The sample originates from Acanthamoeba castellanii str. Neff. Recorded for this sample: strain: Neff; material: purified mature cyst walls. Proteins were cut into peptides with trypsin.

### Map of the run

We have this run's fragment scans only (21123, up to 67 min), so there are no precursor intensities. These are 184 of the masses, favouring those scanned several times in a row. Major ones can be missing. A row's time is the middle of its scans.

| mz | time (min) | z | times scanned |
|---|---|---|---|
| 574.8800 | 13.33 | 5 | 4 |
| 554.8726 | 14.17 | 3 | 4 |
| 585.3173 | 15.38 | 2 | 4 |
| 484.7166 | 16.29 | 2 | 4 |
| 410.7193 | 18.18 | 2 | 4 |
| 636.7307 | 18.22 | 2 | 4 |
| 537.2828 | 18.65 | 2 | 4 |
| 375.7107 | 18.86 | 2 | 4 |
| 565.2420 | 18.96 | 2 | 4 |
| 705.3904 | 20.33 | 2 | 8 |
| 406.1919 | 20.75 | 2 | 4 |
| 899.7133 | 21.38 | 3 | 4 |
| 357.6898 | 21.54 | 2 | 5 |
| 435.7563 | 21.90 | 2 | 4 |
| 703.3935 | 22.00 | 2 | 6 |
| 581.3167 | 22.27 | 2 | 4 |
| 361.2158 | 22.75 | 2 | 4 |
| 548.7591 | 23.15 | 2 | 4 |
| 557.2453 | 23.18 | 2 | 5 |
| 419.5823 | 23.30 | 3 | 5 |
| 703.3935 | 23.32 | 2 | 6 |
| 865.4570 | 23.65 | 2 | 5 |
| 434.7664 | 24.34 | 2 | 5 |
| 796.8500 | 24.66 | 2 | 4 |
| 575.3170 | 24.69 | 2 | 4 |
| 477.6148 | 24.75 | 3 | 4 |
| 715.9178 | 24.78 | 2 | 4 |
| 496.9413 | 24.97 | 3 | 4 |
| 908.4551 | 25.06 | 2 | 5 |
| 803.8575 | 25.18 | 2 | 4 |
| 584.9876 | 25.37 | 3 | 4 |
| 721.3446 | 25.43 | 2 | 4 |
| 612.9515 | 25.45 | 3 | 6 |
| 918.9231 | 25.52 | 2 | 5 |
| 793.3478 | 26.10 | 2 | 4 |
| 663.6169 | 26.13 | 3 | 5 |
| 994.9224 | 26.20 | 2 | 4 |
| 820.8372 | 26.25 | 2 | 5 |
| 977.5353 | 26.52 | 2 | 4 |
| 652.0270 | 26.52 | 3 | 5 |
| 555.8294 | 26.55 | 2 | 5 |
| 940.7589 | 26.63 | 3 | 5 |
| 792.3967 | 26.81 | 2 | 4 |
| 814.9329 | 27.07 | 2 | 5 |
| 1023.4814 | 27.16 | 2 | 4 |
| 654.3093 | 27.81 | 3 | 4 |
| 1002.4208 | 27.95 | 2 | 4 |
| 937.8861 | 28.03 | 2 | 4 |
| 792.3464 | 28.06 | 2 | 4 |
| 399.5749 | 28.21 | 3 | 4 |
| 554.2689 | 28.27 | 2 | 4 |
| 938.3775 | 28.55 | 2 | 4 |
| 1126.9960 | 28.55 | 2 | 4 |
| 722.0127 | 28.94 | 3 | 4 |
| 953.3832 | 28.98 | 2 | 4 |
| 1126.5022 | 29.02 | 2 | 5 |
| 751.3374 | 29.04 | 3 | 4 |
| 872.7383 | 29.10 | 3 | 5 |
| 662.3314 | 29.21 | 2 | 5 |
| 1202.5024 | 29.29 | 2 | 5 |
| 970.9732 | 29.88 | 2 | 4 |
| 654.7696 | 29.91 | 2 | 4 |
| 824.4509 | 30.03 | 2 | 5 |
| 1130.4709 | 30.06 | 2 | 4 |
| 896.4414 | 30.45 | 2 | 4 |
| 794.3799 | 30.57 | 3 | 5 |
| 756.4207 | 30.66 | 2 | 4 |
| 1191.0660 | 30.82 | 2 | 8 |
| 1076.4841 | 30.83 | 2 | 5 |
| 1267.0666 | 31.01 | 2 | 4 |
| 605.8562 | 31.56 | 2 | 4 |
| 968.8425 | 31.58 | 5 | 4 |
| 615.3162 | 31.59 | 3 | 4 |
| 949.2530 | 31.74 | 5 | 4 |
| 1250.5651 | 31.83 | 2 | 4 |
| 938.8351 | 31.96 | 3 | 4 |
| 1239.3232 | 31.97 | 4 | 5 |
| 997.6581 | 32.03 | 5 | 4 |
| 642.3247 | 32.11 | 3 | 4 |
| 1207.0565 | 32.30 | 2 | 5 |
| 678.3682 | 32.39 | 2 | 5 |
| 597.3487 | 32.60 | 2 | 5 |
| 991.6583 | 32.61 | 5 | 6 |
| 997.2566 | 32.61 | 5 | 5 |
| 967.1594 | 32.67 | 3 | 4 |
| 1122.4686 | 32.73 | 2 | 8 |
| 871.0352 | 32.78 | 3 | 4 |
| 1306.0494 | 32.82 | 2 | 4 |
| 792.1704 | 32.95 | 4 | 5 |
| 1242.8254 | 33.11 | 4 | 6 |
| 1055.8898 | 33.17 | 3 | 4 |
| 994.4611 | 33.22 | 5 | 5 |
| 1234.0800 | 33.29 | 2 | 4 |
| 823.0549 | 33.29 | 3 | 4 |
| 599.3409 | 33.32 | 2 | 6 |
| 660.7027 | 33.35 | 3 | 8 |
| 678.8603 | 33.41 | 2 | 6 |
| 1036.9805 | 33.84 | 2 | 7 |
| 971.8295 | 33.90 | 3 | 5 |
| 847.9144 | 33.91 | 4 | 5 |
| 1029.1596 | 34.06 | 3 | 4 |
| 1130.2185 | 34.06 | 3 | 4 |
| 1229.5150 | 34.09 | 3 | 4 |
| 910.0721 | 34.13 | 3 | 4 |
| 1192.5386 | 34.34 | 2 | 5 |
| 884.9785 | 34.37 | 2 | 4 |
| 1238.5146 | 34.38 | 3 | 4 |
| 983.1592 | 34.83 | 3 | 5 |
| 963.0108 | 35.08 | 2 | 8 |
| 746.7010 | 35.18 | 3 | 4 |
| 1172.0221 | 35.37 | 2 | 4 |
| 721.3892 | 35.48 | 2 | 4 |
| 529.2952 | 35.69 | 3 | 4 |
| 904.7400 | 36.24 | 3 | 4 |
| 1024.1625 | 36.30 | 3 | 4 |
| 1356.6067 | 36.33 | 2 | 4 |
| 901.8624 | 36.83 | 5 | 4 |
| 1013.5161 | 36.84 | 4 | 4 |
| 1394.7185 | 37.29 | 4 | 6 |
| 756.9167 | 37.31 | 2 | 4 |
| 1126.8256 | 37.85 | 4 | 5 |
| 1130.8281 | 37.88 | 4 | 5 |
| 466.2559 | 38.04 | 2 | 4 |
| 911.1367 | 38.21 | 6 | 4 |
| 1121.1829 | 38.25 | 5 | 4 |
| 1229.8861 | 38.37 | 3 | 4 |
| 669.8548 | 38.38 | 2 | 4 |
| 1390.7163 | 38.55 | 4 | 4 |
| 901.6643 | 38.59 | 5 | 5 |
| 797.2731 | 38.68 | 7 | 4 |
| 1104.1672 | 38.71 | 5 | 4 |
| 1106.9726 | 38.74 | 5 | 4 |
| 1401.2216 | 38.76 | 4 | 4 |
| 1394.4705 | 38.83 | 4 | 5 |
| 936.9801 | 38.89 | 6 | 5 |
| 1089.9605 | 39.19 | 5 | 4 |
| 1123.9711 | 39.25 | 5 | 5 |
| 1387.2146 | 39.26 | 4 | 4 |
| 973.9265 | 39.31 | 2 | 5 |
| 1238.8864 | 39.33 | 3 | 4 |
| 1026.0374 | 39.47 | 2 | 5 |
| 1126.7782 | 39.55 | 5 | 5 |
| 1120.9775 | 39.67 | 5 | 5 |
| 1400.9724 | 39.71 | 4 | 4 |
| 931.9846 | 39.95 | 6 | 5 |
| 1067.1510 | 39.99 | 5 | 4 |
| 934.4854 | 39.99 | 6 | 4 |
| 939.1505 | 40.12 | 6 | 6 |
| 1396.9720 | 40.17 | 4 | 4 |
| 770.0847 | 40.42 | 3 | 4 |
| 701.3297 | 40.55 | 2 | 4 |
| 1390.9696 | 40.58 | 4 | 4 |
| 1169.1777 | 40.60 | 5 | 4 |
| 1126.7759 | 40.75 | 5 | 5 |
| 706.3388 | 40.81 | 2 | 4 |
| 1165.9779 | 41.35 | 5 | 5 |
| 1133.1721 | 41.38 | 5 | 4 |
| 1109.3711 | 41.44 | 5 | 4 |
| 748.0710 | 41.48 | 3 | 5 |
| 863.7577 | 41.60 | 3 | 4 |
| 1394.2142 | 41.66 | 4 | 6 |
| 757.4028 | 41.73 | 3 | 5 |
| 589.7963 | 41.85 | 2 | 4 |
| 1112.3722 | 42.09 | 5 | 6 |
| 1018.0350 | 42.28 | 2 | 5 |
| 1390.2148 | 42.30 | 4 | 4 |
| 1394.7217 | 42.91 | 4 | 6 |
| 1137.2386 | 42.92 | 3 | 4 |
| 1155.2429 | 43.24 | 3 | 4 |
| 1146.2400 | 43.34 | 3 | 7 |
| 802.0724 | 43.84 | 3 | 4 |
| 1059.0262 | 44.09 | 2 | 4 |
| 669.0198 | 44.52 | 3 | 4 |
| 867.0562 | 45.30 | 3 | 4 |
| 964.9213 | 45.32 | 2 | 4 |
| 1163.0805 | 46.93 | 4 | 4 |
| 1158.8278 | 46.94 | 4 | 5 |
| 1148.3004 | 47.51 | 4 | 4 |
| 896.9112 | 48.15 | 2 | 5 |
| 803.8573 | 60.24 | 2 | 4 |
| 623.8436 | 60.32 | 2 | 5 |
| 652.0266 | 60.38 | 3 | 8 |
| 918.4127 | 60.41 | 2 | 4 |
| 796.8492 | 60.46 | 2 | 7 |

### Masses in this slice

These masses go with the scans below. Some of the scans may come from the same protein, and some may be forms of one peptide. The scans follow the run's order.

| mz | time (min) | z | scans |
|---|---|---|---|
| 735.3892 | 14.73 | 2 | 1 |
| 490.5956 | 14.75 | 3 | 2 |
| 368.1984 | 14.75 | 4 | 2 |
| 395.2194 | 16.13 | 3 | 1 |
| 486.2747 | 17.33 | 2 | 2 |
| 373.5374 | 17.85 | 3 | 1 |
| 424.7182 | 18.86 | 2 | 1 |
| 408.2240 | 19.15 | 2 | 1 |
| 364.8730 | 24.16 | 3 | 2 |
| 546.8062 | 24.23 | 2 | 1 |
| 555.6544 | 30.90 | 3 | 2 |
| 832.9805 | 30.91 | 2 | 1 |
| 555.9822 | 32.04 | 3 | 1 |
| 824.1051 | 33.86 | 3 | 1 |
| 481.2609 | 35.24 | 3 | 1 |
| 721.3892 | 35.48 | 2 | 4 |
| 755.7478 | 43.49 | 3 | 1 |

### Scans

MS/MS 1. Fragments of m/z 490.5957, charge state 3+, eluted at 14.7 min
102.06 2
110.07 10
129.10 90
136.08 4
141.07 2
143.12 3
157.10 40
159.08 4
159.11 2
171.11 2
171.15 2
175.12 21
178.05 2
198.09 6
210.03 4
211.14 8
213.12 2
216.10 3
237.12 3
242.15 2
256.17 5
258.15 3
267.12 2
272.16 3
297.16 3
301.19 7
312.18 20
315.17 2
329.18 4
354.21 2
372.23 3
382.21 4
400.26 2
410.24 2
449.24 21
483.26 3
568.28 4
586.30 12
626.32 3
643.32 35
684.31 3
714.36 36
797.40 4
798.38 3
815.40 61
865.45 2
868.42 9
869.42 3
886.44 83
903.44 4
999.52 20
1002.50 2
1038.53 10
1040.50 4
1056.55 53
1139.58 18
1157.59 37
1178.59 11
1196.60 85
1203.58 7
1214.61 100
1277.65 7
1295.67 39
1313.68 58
Best match: GVVGTGLATAGHHHR 0.99
Interpreted peaks:
- 175.12: y1
- 312.18: y2
- 449.24: y3
- 586.30: y4
- 643.32: y5
- 714.36: y6
- 815.40: y7
- 886.44: y8
- 999.52: y9
- 1056.55: y10
- 1157.59: y11
- 1214.61: y12
- 1313.68: y13
- 157.10: b2
- 256.17: b3
- 1295.67: b14
- 568.28: y4-H2O
- 797.40: y7-H2O
- 798.38: y7-NH3
- 868.42: y8-H2O
- 869.42: y8-NH3
- 1038.53: y10-H2O
- 1139.58: y11-H2O
- 1196.60: y12-H2O
- 1277.65: b14-H2O
- 129.10: a2
- 141.07: GT-H2O internal
- 143.12: GL-CO internal
- 159.08: GT internal
- 171.11: GL internal
- 198.09: GTG-H2O internal
- 216.10: GTG internal
- 242.15: GLA internal
- 258.15: VGT internal
- 272.16: TGL internal
- 315.17: VGTG internal
- 329.18: GTGL internal
- 110.07: H immonium

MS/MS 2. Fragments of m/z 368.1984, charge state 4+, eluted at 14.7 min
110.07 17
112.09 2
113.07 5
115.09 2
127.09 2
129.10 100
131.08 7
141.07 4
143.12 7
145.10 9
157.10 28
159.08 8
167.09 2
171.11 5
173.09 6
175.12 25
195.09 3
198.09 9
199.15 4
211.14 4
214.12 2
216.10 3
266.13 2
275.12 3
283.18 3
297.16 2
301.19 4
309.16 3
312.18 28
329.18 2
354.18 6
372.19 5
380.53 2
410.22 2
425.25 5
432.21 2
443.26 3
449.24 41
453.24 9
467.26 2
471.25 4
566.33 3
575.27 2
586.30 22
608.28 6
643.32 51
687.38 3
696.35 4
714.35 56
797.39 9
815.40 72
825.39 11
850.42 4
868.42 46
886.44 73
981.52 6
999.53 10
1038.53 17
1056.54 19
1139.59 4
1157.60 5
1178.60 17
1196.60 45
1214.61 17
Same neutral mass as scan 1, at another charge and at about the same time. The peaks in common include that scan's y5, y6, y7, y8, y9, y10, y11 and y12.
Best match: GVVGTGLATAGHHHR 0.99
Interpreted peaks:
- 175.12: y1
- 312.18: y2
- 449.24: y3
- 586.30: y4
- 643.32: y5
- 714.35: y6
- 815.40: y7
- 886.44: y8
- 999.53: y9
- 1056.54: y10
- 1157.60: y11
- 1214.61: y12
- 157.10: b2
- 471.25: b6
- 432.21: y3-NH3
- 797.39: y7-H2O
- 868.42: y8-H2O
- 981.52: y9-H2O
- 1038.53: y10-H2O
- 1139.59: y11-H2O
- 1196.60: y12-H2O
- 453.24: b6-H2O
- 566.33: b7-H2O
- 129.10: a2
- 443.26: a6
- 131.08: GT-CO internal
- 141.07: GT-H2O internal
- 143.12: GL-CO internal
- 145.10: AT-CO internal
- 159.08: GT internal
- 167.09: GH-CO internal
- 171.11: GL internal
- 173.09: AT internal
- 195.09: GH internal
- 198.09: GTG-H2O internal
- 199.15: VV internal
- 216.10: GTG internal
- 266.13: AGH internal
- 275.12: HH internal
- 329.18: GTGL internal
- 110.07: H immonium
- 112.09: R-NH3 immonium

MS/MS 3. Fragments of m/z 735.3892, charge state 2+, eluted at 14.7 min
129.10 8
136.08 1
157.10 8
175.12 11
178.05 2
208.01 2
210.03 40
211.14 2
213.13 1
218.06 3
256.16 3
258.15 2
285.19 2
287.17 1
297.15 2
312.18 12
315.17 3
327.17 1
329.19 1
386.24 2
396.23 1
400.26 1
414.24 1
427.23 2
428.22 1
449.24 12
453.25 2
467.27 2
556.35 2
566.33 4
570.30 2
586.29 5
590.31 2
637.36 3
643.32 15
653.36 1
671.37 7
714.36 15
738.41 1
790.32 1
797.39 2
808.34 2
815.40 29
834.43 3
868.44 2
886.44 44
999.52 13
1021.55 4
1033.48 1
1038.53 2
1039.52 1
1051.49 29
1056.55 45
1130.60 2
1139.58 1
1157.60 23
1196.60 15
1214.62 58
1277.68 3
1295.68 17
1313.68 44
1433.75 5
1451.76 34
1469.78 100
The same neutral mass as scan 2, in a different charge state and at about the same time. Shared peaks include scan 2's y5, y6, y7, y8, y9, y10, y11 and y12.
Best match: GVVGTGLATAGHHHR 0.99
Interpreted peaks:
- 175.12: y1
- 312.18: y2
- 449.24: y3
- 586.29: y4
- 643.32: y5
- 714.36: y6
- 815.40: y7
- 886.44: y8
- 999.52: y9
- 1056.55: y10
- 1157.60: y11
- 1214.62: y12
- 1313.68: y13
- 157.10: b2
- 256.16: b3
- 414.24: b5
- 1021.55: b12
- 797.39: y7-H2O
- 1038.53: y10-H2O
- 1039.52: y10-NH3
- 1139.58: y11-H2O
- 570.30: y11-H2O^2
- 1196.60: y12-H2O
- 396.23: b5-H2O
- 453.25: b6-H2O
- 566.33: b7-H2O
- 637.36: b8-H2O
- 738.41: b9-H2O
- 129.10: a2
- 386.24: a5
- 1469.78: prec
- 258.15: VGT internal
- 315.17: VGTG internal
- 329.19: GTGL internal

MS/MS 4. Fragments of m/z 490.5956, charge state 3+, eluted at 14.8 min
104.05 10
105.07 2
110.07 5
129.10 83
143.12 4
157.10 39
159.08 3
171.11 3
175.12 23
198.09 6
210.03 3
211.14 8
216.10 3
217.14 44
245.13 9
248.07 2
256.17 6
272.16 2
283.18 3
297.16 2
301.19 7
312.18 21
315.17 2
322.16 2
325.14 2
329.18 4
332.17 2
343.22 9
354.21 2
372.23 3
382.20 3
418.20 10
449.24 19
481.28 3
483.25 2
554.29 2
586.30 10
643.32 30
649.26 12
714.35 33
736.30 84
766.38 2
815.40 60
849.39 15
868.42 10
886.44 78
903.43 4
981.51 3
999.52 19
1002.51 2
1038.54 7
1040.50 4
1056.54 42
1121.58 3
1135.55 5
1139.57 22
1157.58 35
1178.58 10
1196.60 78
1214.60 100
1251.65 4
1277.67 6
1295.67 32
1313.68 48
The same precursor as scan 1 and at about the same time. Shared peaks include scan 1's y4, y5, y6, y7, y8, y9, y10 and y13.
Best match: GVVGTGLATAGHHHR 0.99
Interpreted peaks:
- 175.12: y1
- 312.18: y2
- 449.24: y3
- 586.30: y4
- 643.32: y5
- 322.16: y5^2
- 714.35: y6
- 815.40: y7
- 886.44: y8
- 999.52: y9
- 1056.54: y10
- 1313.68: y13
- 157.10: b2
- 256.17: b3
- 868.42: y8-H2O
- 981.51: y9-H2O
- 1038.54: y10-H2O
- 1196.60: y12-H2O
- 129.10: a2
- 143.12: GL-CO internal
- 159.08: GT internal
- 171.11: GL internal
- 198.09: GTG-H2O internal
- 216.10: GTG internal
- 272.16: TGL internal
- 315.17: VGTG internal
- 329.18: GTGL internal
- 110.07: H immonium

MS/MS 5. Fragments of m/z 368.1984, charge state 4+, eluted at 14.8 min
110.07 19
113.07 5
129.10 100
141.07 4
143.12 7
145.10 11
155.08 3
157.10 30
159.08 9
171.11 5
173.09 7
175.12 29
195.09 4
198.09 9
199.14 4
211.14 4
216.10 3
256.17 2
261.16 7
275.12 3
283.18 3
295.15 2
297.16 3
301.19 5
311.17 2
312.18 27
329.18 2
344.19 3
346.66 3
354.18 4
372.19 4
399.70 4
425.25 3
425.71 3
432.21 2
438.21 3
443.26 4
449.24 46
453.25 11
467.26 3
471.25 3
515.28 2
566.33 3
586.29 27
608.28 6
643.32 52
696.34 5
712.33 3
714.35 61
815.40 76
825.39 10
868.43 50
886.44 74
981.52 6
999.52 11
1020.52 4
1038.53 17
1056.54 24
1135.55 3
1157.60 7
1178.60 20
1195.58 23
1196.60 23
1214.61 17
The same precursor as scan 2 and at about the same time. Recurring here: scan 2's y5, y6, y7, y8, y9, y10, y11 and y12.
Best match: GVVGTGLATAGHHHR 0.99
Interpreted peaks:
- 175.12: y1
- 312.18: y2
- 449.24: y3
- 586.29: y4
- 643.32: y5
- 714.35: y6
- 815.40: y7
- 886.44: y8
- 999.52: y9
- 1056.54: y10
- 1157.60: y11
- 1214.61: y12
- 157.10: b2
- 256.17: b3
- 471.25: b6
- 295.15: y2-NH3
- 432.21: y3-NH3
- 868.43: y8-H2O
- 981.52: y9-H2O
- 1038.53: y10-H2O
- 1196.60: y12-H2O
- 453.25: b6-H2O
- 566.33: b7-H2O
- 129.10: a2
- 443.26: a6
- 141.07: GT-H2O internal
- 143.12: GL-CO internal
- 145.10: AT-CO internal
- 155.08: AT-H2O internal
- 159.08: GT internal
- 171.11: GL internal
- 173.09: AT internal
- 195.09: GH internal
- 198.09: GTG-H2O internal
- 199.14: VV internal
- 216.10: GTG internal
- 275.12: HH internal
- 329.18: GTGL internal
- 110.07: H immonium

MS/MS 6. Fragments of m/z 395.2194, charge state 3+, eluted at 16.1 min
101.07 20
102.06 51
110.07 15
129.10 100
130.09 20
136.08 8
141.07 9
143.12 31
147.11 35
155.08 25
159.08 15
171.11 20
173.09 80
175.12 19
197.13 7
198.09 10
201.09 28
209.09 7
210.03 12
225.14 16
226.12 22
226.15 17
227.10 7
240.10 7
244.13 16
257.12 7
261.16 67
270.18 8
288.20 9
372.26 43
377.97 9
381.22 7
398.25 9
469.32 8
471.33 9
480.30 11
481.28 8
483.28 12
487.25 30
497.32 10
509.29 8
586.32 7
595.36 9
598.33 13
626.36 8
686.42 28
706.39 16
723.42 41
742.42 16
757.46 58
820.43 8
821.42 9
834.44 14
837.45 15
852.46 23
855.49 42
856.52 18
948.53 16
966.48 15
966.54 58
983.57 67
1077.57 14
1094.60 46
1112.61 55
Best match: AEQLRVPENK 0.99
Interpreted peaks:
- 147.11: y1
- 261.16: y2
- 487.25: y4
- 244.13: y4^2
- 586.32: y5
- 742.42: y6
- 983.57: y8
- 1112.61: y9
- 201.09: b2
- 598.33: b5
- 129.10: y1-H2O
- 130.09: y1-NH3
- 966.54: y8-NH3
- 483.28: y8-H2O^2
- 1094.60: y9-H2O
- 173.09: a2
- 398.25: QLR internal
- 497.32: QLRV internal
- 101.07: Q immonium
- 102.06: E immonium
Further peaks fit a co-eluting peptide: GTGLVASQVPKK, charge 3, m/z 395.57; its peaks: b2 159.08, y3 372.26, y4 471.33, y6 686.42, y7 757.46, y8 856.52

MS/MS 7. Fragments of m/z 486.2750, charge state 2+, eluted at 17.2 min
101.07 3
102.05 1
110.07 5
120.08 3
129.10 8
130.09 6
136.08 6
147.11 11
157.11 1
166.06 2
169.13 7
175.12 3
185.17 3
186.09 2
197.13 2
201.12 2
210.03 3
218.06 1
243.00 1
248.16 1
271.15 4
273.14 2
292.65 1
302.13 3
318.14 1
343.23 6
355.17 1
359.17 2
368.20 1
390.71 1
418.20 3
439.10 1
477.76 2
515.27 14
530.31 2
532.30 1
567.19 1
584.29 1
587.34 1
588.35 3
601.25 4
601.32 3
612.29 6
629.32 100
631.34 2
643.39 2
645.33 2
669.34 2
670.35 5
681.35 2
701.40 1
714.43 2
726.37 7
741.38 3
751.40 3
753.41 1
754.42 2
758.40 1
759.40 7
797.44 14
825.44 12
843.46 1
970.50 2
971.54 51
Best match: RNPFNPVK 0.99
Interpreted peaks:
- 147.11: y1
- 343.23: y3
- 701.40: y6
- 271.15: b2
- 368.20: b3
- 515.27: b4
- 629.32: b5
- 726.37: b6
- 825.44: b7
- 129.10: y1-H2O
- 130.09: y1-NH3
- 612.29: b5-NH3
- 355.17: b6-NH3^2
- 601.32: a5
- 797.44: a7
- 477.76: prec-NH3^2
- 971.54: prec
- 169.13: PV-CO internal
- 197.13: PV internal
- 359.17: NPF internal
- 120.08: F immonium

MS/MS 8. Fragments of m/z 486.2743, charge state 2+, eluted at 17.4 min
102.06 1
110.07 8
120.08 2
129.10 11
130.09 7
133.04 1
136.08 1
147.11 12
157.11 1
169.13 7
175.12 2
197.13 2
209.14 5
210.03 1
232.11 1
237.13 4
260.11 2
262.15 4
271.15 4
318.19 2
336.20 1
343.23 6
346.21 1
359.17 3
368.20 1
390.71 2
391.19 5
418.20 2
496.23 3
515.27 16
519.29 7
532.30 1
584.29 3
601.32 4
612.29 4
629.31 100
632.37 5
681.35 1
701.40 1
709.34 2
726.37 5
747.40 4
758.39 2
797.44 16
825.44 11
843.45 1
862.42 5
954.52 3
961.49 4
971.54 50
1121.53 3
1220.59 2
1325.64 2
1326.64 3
The same precursor as scan 7 and at about the same time. Shared peaks include scan 7's b2, b3, b4, b5, b6, y1, y3 and y6.
Best match: RNPFNPVK 0.99
Interpreted peaks:
- 147.11: y1
- 343.23: y3
- 701.40: y6
- 271.15: b2
- 368.20: b3
- 515.27: b4
- 629.31: b5
- 726.37: b6
- 129.10: y1-H2O
- 130.09: y1-NH3
- 612.29: b5-NH3
- 709.34: b6-NH3
- 601.32: a5
- 971.54: prec
- 169.13: PV-CO internal
- 197.13: PV internal
- 359.17: NPF internal
- 120.08: F immonium

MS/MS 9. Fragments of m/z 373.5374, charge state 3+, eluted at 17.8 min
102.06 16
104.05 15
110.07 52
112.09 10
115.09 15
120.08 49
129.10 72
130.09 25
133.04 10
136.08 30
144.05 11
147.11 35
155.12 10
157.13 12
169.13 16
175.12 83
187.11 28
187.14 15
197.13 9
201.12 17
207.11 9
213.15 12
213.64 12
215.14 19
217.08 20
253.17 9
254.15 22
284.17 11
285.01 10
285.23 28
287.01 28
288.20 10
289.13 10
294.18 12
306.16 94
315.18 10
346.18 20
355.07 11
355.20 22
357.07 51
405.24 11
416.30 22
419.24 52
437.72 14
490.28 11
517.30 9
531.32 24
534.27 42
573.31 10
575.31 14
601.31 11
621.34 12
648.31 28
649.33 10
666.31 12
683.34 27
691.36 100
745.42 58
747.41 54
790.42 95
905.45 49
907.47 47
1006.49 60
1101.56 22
Best match: QK(+14.02)TVNDLMR 0.90
Interpreted peaks:
- 175.12: y1
- 306.16: y2
- 419.24: y3
- 534.27: y4
- 648.31: y5
- 289.13: y2-NH3
- 253.17: b2-H2O
- 254.15: b2-NH3
- 355.20: b3-NH3
- 284.17: b5-H2O^2
- 683.34: b6-NH3
- 104.05: M immonium
- 112.09: R-NH3 immonium

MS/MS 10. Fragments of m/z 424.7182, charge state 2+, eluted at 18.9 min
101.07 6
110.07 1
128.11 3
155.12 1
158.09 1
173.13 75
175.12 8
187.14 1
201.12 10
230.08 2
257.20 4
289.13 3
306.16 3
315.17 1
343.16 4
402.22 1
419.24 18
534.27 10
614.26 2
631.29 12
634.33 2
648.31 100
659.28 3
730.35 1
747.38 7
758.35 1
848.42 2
Against scan 9, the neutral mass is about 270.17 Da lighter. The peaks in common include that scan's y1, y2, y3, y4 and y5.
Best match: TVNDLMR 0.99
Interpreted peaks:
- 175.12: y1
- 306.16: y2
- 419.24: y3
- 534.27: y4
- 648.31: y5
- 747.38: y6
- 201.12: b2
- 315.17: b3
- 158.09: y1-NH3
- 289.13: y2-NH3
- 402.22: y3-NH3
- 631.29: y5-NH3
- 730.35: y6-NH3
- 173.13: a2
- 230.08: ND internal
- 343.16: NDL internal

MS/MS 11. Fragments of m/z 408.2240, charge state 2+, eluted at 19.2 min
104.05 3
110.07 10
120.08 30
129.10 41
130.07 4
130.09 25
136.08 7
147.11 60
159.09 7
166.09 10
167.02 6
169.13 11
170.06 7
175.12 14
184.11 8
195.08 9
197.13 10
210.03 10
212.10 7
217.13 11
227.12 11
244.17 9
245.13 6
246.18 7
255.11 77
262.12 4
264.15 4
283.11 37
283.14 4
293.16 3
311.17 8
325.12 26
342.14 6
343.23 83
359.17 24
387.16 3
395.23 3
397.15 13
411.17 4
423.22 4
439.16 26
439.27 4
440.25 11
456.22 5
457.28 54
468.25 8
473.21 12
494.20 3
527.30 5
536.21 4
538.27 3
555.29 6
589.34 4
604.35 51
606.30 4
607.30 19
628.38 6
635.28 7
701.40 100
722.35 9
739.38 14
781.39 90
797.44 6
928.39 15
Compared with scan 8, this peptide measures about 156.10 Da lighter. Recurring here: that scan's y1, y3 and y6. Shifted by that mass: scan 8's b3 to 212.10 (b2 here), b4 to 359.17 (b3 here), b5 to 473.21 (b4 here).
Best match: NPFNPVK 0.99
Interpreted peaks:
- 147.11: y1
- 246.18: y2
- 343.23: y3
- 457.28: y4
- 604.35: y5
- 701.40: y6
- 212.10: b2
- 359.17: b3
- 473.21: b4
- 129.10: y1-H2O
- 130.09: y1-NH3
- 439.27: y4-H2O
- 440.25: y4-NH3
- 195.08: b2-NH3
- 342.14: b3-NH3
- 184.11: a2
- 169.13: PV-CO internal
- 197.13: PV internal
- 217.13: PF-CO internal
- 245.13: PF internal
- 262.12: FN internal
- 311.17: NPV internal
- 456.22: PFNP internal
- 555.29: PFNPV internal
- 120.08: F immonium

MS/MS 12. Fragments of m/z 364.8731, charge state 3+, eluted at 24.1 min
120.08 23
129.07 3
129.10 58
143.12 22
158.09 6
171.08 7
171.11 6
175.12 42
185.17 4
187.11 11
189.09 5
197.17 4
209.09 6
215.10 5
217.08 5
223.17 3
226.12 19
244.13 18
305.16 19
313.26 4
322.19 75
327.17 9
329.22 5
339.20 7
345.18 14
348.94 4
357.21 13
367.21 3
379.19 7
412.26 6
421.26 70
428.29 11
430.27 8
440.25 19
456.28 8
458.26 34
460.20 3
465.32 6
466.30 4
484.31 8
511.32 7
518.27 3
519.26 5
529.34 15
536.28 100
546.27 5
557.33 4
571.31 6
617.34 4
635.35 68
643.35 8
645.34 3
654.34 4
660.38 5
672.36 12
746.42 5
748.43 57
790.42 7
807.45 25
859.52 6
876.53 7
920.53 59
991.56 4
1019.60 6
Best match: TDKIVDVFR 0.99
Interpreted peaks:
- 175.12: y1
- 322.19: y2
- 421.26: y3
- 536.28: y4
- 635.35: y5
- 748.43: y6
- 876.53: y7
- 991.56: y8
- 217.08: b2
- 345.18: b3
- 458.26: b4
- 557.33: b5
- 672.36: b6
- 158.09: y1-NH3
- 305.16: y2-NH3
- 518.27: y4-H2O
- 519.26: y4-NH3
- 617.34: y5-H2O
- 327.17: b3-H2O
- 440.25: b4-H2O
- 654.34: b6-H2O
- 189.09: a2
- 430.27: a4
- 529.34: a5
- 187.11: VD-CO internal
- 215.10: VD internal
- 244.13: DK internal
- 357.21: DKI internal
- 456.28: DKIV internal
- 120.08: F immonium

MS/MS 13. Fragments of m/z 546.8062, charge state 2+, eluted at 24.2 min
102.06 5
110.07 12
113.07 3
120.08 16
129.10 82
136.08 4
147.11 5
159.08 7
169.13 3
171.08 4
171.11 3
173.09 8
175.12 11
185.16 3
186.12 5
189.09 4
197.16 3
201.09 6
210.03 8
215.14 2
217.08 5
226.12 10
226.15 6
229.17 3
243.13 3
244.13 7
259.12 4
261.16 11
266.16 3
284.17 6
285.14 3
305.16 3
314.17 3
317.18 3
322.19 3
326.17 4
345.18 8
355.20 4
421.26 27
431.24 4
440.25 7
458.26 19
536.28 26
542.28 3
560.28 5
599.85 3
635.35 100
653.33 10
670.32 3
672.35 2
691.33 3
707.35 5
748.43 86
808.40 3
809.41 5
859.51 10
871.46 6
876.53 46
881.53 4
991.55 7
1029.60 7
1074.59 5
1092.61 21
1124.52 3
Same neutral mass as scan 12, in a different charge state and at about the same time. The peaks in common include that scan's y1, y2, y3, y4, y5, y6, y7 and y8.
Best match: TDKIVDVFR 0.99
Interpreted peaks:
- 175.12: y1
- 322.19: y2
- 421.26: y3
- 536.28: y4
- 635.35: y5
- 748.43: y6
- 876.53: y7
- 991.55: y8
- 217.08: b2
- 345.18: b3
- 458.26: b4
- 672.35: b6
- 305.16: y2-NH3
- 859.51: y7-NH3
- 440.25: b4-H2O
- 189.09: a2
- 1092.61: prec
- 244.13: DK internal
- 314.17: VDV internal
- 120.08: F immonium

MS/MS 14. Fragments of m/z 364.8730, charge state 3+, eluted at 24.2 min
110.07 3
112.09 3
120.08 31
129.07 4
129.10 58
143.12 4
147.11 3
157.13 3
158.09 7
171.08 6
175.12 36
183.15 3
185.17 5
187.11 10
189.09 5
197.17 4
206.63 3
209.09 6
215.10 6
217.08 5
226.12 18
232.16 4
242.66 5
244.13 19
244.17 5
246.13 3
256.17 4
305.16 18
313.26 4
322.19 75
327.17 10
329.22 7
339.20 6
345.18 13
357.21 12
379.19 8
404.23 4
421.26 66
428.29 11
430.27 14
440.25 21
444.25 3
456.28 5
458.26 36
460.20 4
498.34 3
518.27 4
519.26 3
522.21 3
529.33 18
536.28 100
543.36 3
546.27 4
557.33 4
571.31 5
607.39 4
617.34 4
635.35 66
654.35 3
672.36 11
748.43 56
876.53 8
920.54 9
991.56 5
The same precursor as scan 12 and at about the same time. Recurring here: that scan's y1, y2, y3, y4, y5, y6, y7 and y8.
Best match: TDKIVDVFR 0.99
Interpreted peaks:
- 175.12: y1
- 322.19: y2
- 421.26: y3
- 536.28: y4
- 635.35: y5
- 748.43: y6
- 876.53: y7
- 991.56: y8
- 217.08: b2
- 345.18: b3
- 458.26: b4
- 557.33: b5
- 672.36: b6
- 158.09: y1-NH3
- 305.16: y2-NH3
- 404.23: y3-NH3
- 518.27: y4-H2O
- 519.26: y4-NH3
- 617.34: y5-H2O
- 327.17: b3-H2O
- 440.25: b4-H2O
- 654.35: b6-H2O
- 189.09: a2
- 430.27: a4
- 529.33: a5
- 187.11: VD-CO internal
- 215.10: VD internal
- 244.13: DK internal
- 357.21: DKI internal
- 112.09: R-NH3 immonium
- 120.08: F immonium

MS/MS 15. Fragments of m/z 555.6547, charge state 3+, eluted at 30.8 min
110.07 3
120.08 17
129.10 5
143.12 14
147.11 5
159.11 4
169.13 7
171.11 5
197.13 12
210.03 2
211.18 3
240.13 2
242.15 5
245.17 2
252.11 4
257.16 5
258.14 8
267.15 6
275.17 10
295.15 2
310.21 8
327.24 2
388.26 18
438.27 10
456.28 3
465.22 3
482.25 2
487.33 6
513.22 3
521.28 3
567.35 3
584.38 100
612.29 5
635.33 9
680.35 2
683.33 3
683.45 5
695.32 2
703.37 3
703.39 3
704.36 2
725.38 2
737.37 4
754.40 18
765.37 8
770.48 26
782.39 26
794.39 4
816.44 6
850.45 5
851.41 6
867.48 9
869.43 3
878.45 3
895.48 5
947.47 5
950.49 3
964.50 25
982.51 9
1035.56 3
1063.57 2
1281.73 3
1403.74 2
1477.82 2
Best match: GLVNHNFLSVPVLQK 0.99
Interpreted peaks:
- 147.11: y1
- 275.17: y2
- 388.26: y3
- 487.33: y4
- 584.38: y5
- 683.45: y6
- 770.48: y7
- 1281.73: y11
- 171.11: b2
- 521.28: b5
- 635.33: b6
- 782.39: b7
- 895.48: b8
- 982.51: b9
- 129.10: y1-H2O
- 257.16: y2-H2O
- 258.14: y2-NH3
- 567.35: y5-NH3
- 1477.82: y13-NH3
- 765.37: b7-NH3
- 878.45: b8-NH3
- 964.50: b9-H2O
- 1063.57: b10-H2O
- 143.12: a2
- 754.40: a7
- 867.48: a8
- 169.13: VP-CO internal
- 197.13: VP internal
- 242.15: LQ internal
- 252.11: NH internal
- 310.21: PVL internal
- 438.27: PVLQ internal
- 465.22: VNHN internal
- 513.22: NHNF internal
- 110.07: H immonium
- 120.08: F immonium

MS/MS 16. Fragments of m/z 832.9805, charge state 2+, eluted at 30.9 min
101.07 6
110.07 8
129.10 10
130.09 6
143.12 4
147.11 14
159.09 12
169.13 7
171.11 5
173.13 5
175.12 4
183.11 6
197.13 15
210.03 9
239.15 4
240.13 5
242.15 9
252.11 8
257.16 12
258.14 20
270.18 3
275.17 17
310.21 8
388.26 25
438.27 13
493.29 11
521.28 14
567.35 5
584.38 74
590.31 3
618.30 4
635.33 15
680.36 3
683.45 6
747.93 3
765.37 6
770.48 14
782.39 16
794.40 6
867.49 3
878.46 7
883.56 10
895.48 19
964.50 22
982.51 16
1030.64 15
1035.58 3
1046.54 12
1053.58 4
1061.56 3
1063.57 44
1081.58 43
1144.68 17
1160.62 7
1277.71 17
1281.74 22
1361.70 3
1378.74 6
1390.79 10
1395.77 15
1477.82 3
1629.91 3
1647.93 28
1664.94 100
The same neutral mass as scan 15, at another charge and at about the same time. Recurring here: that scan's b9, y1, y2, y3, y5, y6, y7 and y11.
Best match: GLVNHNFLSVPVLQK 0.99
Interpreted peaks:
- 147.11: y1
- 275.17: y2
- 388.26: y3
- 584.38: y5
- 683.45: y6
- 770.48: y7
- 883.56: y8
- 1030.64: y9
- 1144.68: y10
- 1281.74: y11
- 1395.77: y12
- 747.93: y13^2
- 171.11: b2
- 270.18: b3
- 521.28: b5
- 635.33: b6
- 782.39: b7
- 895.48: b8
- 982.51: b9
- 1081.58: b10
- 1277.71: b12
- 1390.79: b13
- 129.10: y1-H2O
- 130.09: y1-NH3
- 257.16: y2-H2O
- 258.14: y2-NH3
- 567.35: y5-NH3
- 1378.74: y12-NH3
- 1477.82: y13-NH3
- 618.30: b6-NH3
- 765.37: b7-NH3
- 878.46: b8-NH3
- 964.50: b9-H2O
- 1063.57: b10-H2O
- 1160.62: b11-H2O
- 143.12: a2
- 493.29: a5
- 867.49: a8
- 169.13: VP-CO internal
- 197.13: VP internal
- 242.15: LQ internal
- 252.11: NH internal
- 310.21: PVL internal
- 438.27: PVLQ internal
- 101.07: Q immonium
- 110.07: H immonium

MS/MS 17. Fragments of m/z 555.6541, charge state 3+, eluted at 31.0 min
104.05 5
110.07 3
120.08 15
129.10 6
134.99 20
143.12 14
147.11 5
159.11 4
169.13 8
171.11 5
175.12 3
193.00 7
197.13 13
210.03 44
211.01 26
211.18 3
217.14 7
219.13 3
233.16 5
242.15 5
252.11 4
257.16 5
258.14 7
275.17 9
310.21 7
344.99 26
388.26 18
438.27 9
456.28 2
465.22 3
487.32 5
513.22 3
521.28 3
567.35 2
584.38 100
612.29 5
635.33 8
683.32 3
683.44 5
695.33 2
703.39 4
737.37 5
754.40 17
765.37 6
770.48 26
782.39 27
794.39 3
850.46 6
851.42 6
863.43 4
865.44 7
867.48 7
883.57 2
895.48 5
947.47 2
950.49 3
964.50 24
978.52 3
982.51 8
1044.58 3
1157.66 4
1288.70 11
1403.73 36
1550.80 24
Same precursor as scan 15 and at about the same time. The peaks in common include that scan's b9, y1, y2, y3, y4, y5, y6 and y7.
Best match: GLVNHNFLSVPVLQK 0.99
Interpreted peaks:
- 147.11: y1
- 275.17: y2
- 388.26: y3
- 487.32: y4
- 584.38: y5
- 683.44: y6
- 770.48: y7
- 171.11: b2
- 521.28: b5
- 635.33: b6
- 782.39: b7
- 895.48: b8
- 982.51: b9
- 129.10: y1-H2O
- 257.16: y2-H2O
- 258.14: y2-NH3
- 567.35: y5-NH3
- 765.37: b7-NH3
- 964.50: b9-H2O
- 143.12: a2
- 754.40: a7
- 169.13: VP-CO internal
- 197.13: VP internal
- 242.15: LQ internal
- 252.11: NH internal
- 310.21: PVL internal
- 438.27: PVLQ internal
- 465.22: VNHN internal
- 513.22: NHNF internal
- 110.07: H immonium
- 120.08: F immonium

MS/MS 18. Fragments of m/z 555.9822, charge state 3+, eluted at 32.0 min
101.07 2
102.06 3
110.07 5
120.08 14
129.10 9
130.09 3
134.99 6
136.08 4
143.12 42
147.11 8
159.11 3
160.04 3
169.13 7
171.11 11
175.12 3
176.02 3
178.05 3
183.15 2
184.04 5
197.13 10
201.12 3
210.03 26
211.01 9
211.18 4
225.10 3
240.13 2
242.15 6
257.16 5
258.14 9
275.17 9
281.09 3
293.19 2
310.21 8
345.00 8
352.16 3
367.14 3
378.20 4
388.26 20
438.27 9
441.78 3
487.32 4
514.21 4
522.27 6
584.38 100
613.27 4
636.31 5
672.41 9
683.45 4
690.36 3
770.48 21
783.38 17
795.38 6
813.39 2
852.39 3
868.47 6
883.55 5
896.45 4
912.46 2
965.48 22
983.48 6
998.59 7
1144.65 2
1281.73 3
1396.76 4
Relative to scan 16, the neutral mass is about 0.98 Da heavier. The peaks in common include that scan's y2, y3, y5, y6, y7, y8, y10 and y11. Moved by the same mass: scan 16's b5 to 522.27, b6 to 636.31, b7 to 783.38, b8 to 896.45, b9 to 983.48.
Best match: GLVN(+0.98)HNFLSVPVLQK 0.95
Interpreted peaks:
- 147.11: y1
- 275.17: y2
- 388.26: y3
- 487.32: y4
- 584.38: y5
- 683.45: y6
- 770.48: y7
- 883.55: y8
- 1144.65: y10
- 1281.73: y11
- 1396.76: y12
- 171.11: b2
- 522.27: b5
- 636.31: b6
- 783.38: b7
- 896.45: b8
- 983.48: b9
- 129.10: y1-H2O
- 130.09: y1-NH3
- 257.16: y2-H2O
- 258.14: y2-NH3
- 690.36: y12-NH3^2
- 965.48: b9-H2O
- 143.12: a2
- 868.47: a8
- 169.13: VP-CO internal
- 197.13: VP internal
- 201.12: LS internal
- 242.15: LQ internal
- 310.21: PVL internal
- 352.16: VN(+0.98)H internal
- 367.14: N(+0.98)HN internal
- 438.27: PVLQ internal
- 514.21: N(+0.98)HNF internal
- 101.07: Q immonium
- 110.07: H immonium
- 120.08: F immonium

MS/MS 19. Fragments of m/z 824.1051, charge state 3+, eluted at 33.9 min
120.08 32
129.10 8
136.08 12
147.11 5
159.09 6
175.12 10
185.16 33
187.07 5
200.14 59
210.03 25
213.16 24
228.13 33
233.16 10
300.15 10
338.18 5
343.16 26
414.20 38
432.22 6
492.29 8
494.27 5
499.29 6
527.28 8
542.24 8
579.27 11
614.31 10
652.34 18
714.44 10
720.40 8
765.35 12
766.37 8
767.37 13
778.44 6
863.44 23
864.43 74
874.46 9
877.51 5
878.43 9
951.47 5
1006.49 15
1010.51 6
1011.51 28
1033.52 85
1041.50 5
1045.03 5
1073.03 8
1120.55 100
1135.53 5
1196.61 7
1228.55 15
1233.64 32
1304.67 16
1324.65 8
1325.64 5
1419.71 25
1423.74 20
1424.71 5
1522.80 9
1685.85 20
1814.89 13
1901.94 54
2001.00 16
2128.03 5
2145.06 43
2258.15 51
Best match: LVLGSVSEYVVQNAHC(+57.02)PVMIVR 0.99
Interpreted peaks:
- 175.12: y1
- 714.44: y6
- 874.46: y7
- 1011.51: y8
- 1196.61: y10
- 1324.65: y11
- 1423.74: y12
- 1522.80: y13
- 1685.85: y14
- 1814.89: y15
- 1901.94: y16
- 951.47: y16^2
- 2001.00: y17
- 2145.06: y19
- 1073.03: y19^2
- 2258.15: y20
- 213.16: b2
- 2128.03: y19-NH3
- 1120.55: y20-H2O^2
- 1033.52: b19-H2O^2
- 185.16: a2
- 136.08: Y immonium
Further peaks fit a co-eluting peptide: NIDALSPTDLDTLMK, charge 2, m/z 823.92; its peaks: y1 147.11, b2 228.13, b3 343.16, b4 414.20, y4 492.29, b5 527.28, b6 614.31, y6 720.40, y11 1233.64, y12 1304.67, y13 1419.71

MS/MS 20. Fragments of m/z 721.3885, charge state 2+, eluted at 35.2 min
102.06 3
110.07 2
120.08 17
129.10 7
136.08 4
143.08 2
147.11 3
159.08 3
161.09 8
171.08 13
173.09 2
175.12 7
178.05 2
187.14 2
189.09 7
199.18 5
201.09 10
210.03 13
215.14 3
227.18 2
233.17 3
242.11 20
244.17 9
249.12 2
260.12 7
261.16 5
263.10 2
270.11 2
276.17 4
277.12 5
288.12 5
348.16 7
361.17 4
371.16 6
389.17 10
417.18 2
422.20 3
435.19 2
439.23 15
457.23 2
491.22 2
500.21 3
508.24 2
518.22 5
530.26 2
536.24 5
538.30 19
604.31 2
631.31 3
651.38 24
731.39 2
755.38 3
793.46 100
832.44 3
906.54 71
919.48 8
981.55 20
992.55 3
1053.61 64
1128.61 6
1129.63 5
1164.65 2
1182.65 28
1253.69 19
Best match: TSAEFLAALVYTR 0.99
Interpreted peaks:
- 175.12: y1
- 276.17: y2
- 439.23: y3
- 538.30: y4
- 651.38: y5
- 793.46: y7
- 906.54: y8
- 1053.61: y9
- 1182.65: y10
- 1253.69: y11
- 189.09: b2
- 260.12: b3
- 389.17: b4
- 536.24: b5
- 422.20: y3-NH3
- 1164.65: y10-H2O
- 171.08: b2-H2O
- 242.11: b3-H2O
- 371.16: b4-H2O
- 518.22: b5-H2O
- 631.31: b6-H2O
- 161.09: a2
- 361.17: a4
- 508.24: a5
- 143.08: AA internal
- 159.08: SA internal
- 173.09: AE-CO internal
- 201.09: AE internal
- 233.17: FL-CO internal
- 249.12: EF-CO internal
- 261.16: FL internal
- 270.11: SAE-H2O internal
- 277.12: EF internal
- 288.12: SAE internal
- 348.16: AEF internal
- 435.19: SAEF internal
- 102.06: E immonium
- 120.08: F immonium
- 136.08: Y immonium

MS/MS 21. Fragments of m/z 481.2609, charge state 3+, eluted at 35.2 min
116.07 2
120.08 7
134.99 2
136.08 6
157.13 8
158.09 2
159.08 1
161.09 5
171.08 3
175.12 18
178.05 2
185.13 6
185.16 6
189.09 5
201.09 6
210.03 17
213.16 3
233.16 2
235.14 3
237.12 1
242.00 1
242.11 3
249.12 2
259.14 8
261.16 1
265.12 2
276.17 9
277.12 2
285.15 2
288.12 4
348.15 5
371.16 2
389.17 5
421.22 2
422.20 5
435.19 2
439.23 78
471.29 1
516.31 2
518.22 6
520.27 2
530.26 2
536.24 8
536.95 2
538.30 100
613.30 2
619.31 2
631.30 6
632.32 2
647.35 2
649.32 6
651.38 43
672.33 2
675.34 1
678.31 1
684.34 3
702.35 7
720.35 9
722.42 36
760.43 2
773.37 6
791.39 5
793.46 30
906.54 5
The same neutral mass as scan 20, at another charge and at about the same time. Recurring here: scan 20's b5, y1, y2, y3, y4, y5, y7 and y8.
Best match: TSAEFLAALVYTR 0.99
Interpreted peaks:
- 175.12: y1
- 276.17: y2
- 439.23: y3
- 538.30: y4
- 651.38: y5
- 722.42: y6
- 793.46: y7
- 906.54: y8
- 189.09: b2
- 389.17: b4
- 536.24: b5
- 649.32: b6
- 720.35: b7
- 791.39: b8
- 158.09: y1-NH3
- 259.14: y2-NH3
- 421.22: y3-H2O
- 422.20: y3-NH3
- 171.08: b2-H2O
- 242.11: b3-H2O
- 371.16: b4-H2O
- 518.22: b5-H2O
- 631.30: b6-H2O
- 702.35: b7-H2O
- 161.09: a2
- 157.13: LA-CO internal
- 159.08: SA internal
- 185.13: LA internal
- 185.16: LV-CO internal
- 201.09: AE internal
- 213.16: LV internal
- 233.16: FL-CO internal
- 237.12: YT-CO internal
- 249.12: EF-CO internal
- 261.16: FL internal
- 265.12: YT internal
- 277.12: EF internal
- 288.12: SAE internal
- 348.15: AEF internal
- 435.19: SAEF internal
- 120.08: F immonium
- 136.08: Y immonium

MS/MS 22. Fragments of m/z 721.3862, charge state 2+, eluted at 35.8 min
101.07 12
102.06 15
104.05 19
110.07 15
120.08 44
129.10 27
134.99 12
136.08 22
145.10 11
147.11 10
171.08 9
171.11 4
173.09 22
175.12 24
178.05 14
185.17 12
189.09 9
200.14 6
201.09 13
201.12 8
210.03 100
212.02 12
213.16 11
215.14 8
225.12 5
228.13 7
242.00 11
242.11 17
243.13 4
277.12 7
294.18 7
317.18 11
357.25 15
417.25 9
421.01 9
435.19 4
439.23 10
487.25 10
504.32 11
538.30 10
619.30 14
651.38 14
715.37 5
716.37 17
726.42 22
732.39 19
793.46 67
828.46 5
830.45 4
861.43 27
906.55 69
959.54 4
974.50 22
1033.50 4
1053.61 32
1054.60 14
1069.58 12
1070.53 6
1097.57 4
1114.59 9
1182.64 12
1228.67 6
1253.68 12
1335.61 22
The same neutral mass as scan 21, at another charge. Recurring here: scan 21's b2, y1, y3, y4, y5, y7 and y8.
Best match: TSAEFLAALVYTR 0.99
Interpreted peaks:
- 175.12: y1
- 439.23: y3
- 538.30: y4
- 651.38: y5
- 793.46: y7
- 906.55: y8
- 1053.61: y9
- 1182.64: y10
- 1253.68: y11
- 189.09: b2
- 171.08: b2-H2O
- 242.11: b3-H2O
- 435.19: SAEF internal
- 102.06: E immonium
- 120.08: F immonium
- 136.08: Y immonium

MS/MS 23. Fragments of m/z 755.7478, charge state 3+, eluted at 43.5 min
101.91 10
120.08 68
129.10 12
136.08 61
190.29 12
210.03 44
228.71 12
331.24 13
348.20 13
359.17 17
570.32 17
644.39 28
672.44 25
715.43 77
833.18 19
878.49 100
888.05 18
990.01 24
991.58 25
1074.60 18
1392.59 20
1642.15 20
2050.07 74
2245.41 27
Best match: NPFNPVKGGYSLLYAIEALAK 0.90
Interpreted peaks:
- 331.24: y3
- 644.39: y6
- 715.43: y7
- 878.49: y8
- 991.58: y9
- 359.17: b3
- 129.10: y1-H2O
- 120.08: F immonium
- 136.08: Y immonium

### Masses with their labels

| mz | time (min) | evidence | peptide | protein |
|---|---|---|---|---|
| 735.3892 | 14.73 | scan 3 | GVVGTGLATAGHHHR | CBS domain containing protein (L8GVX6) |
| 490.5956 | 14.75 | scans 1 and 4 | GVVGTGLATAGHHHR | CBS domain containing protein (L8GVX6) |
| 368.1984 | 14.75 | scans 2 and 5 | GVVGTGLATAGHHHR | CBS domain containing protein (L8GVX6) |
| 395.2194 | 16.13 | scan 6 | AEQLRVPENK | CBS domain containing protein (L8GVX6) |
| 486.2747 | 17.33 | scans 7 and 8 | RNPFNPVK | CBS domain containing protein (L8GVX6) |
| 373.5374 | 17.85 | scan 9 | QK(+14.02)TVNDLMR | CBS domain containing protein (L8GVX6) |
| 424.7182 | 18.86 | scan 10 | TVNDLMR | CBS domain containing protein (L8GVX6) |
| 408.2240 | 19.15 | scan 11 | NPFNPVK | CBS domain containing protein (L8GVX6) |
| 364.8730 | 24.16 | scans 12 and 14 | TDKIVDVFR | CBS domain containing protein (L8GVX6) |
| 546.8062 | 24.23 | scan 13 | TDKIVDVFR | CBS domain containing protein (L8GVX6) |
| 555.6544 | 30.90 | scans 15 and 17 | GLVNHNFLSVPVLQK | CBS domain containing protein (L8GVX6) |
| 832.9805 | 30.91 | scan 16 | GLVNHNFLSVPVLQK | CBS domain containing protein (L8GVX6) |
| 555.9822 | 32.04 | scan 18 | GLVN(+0.98)HNFLSVPVLQK | CBS domain containing protein (L8GVX6) |
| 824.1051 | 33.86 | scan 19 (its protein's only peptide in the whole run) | LVLGSVSEYVVQNAHC(+57.02)PVMIVR | Universal stress domain containing protein (UspA) (L8H5F4) (rests on one peptide) |
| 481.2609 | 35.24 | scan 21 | TSAEFLAALVYTR | CBS domain containing protein (L8GVX6) |
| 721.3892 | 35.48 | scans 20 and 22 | TSAEFLAALVYTR | CBS domain containing protein (L8GVX6) |
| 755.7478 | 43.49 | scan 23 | NPFNPVKGGYSLLYAIEALAK | CBS domain containing protein (L8GVX6) |

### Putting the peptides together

- Scans 1, 2, 3, 4, 5, 6, 7, 8, 9, 10, 11, 12, 13, 14, 15, 16, 17, 18, 20, 21, 22 and 23: 10 peptides of CBS domain containing protein (ACA1_382260, L8GVX6). These scans cover residues 43-80, 87-110, 155-163 and 169-190 of its 372 residues.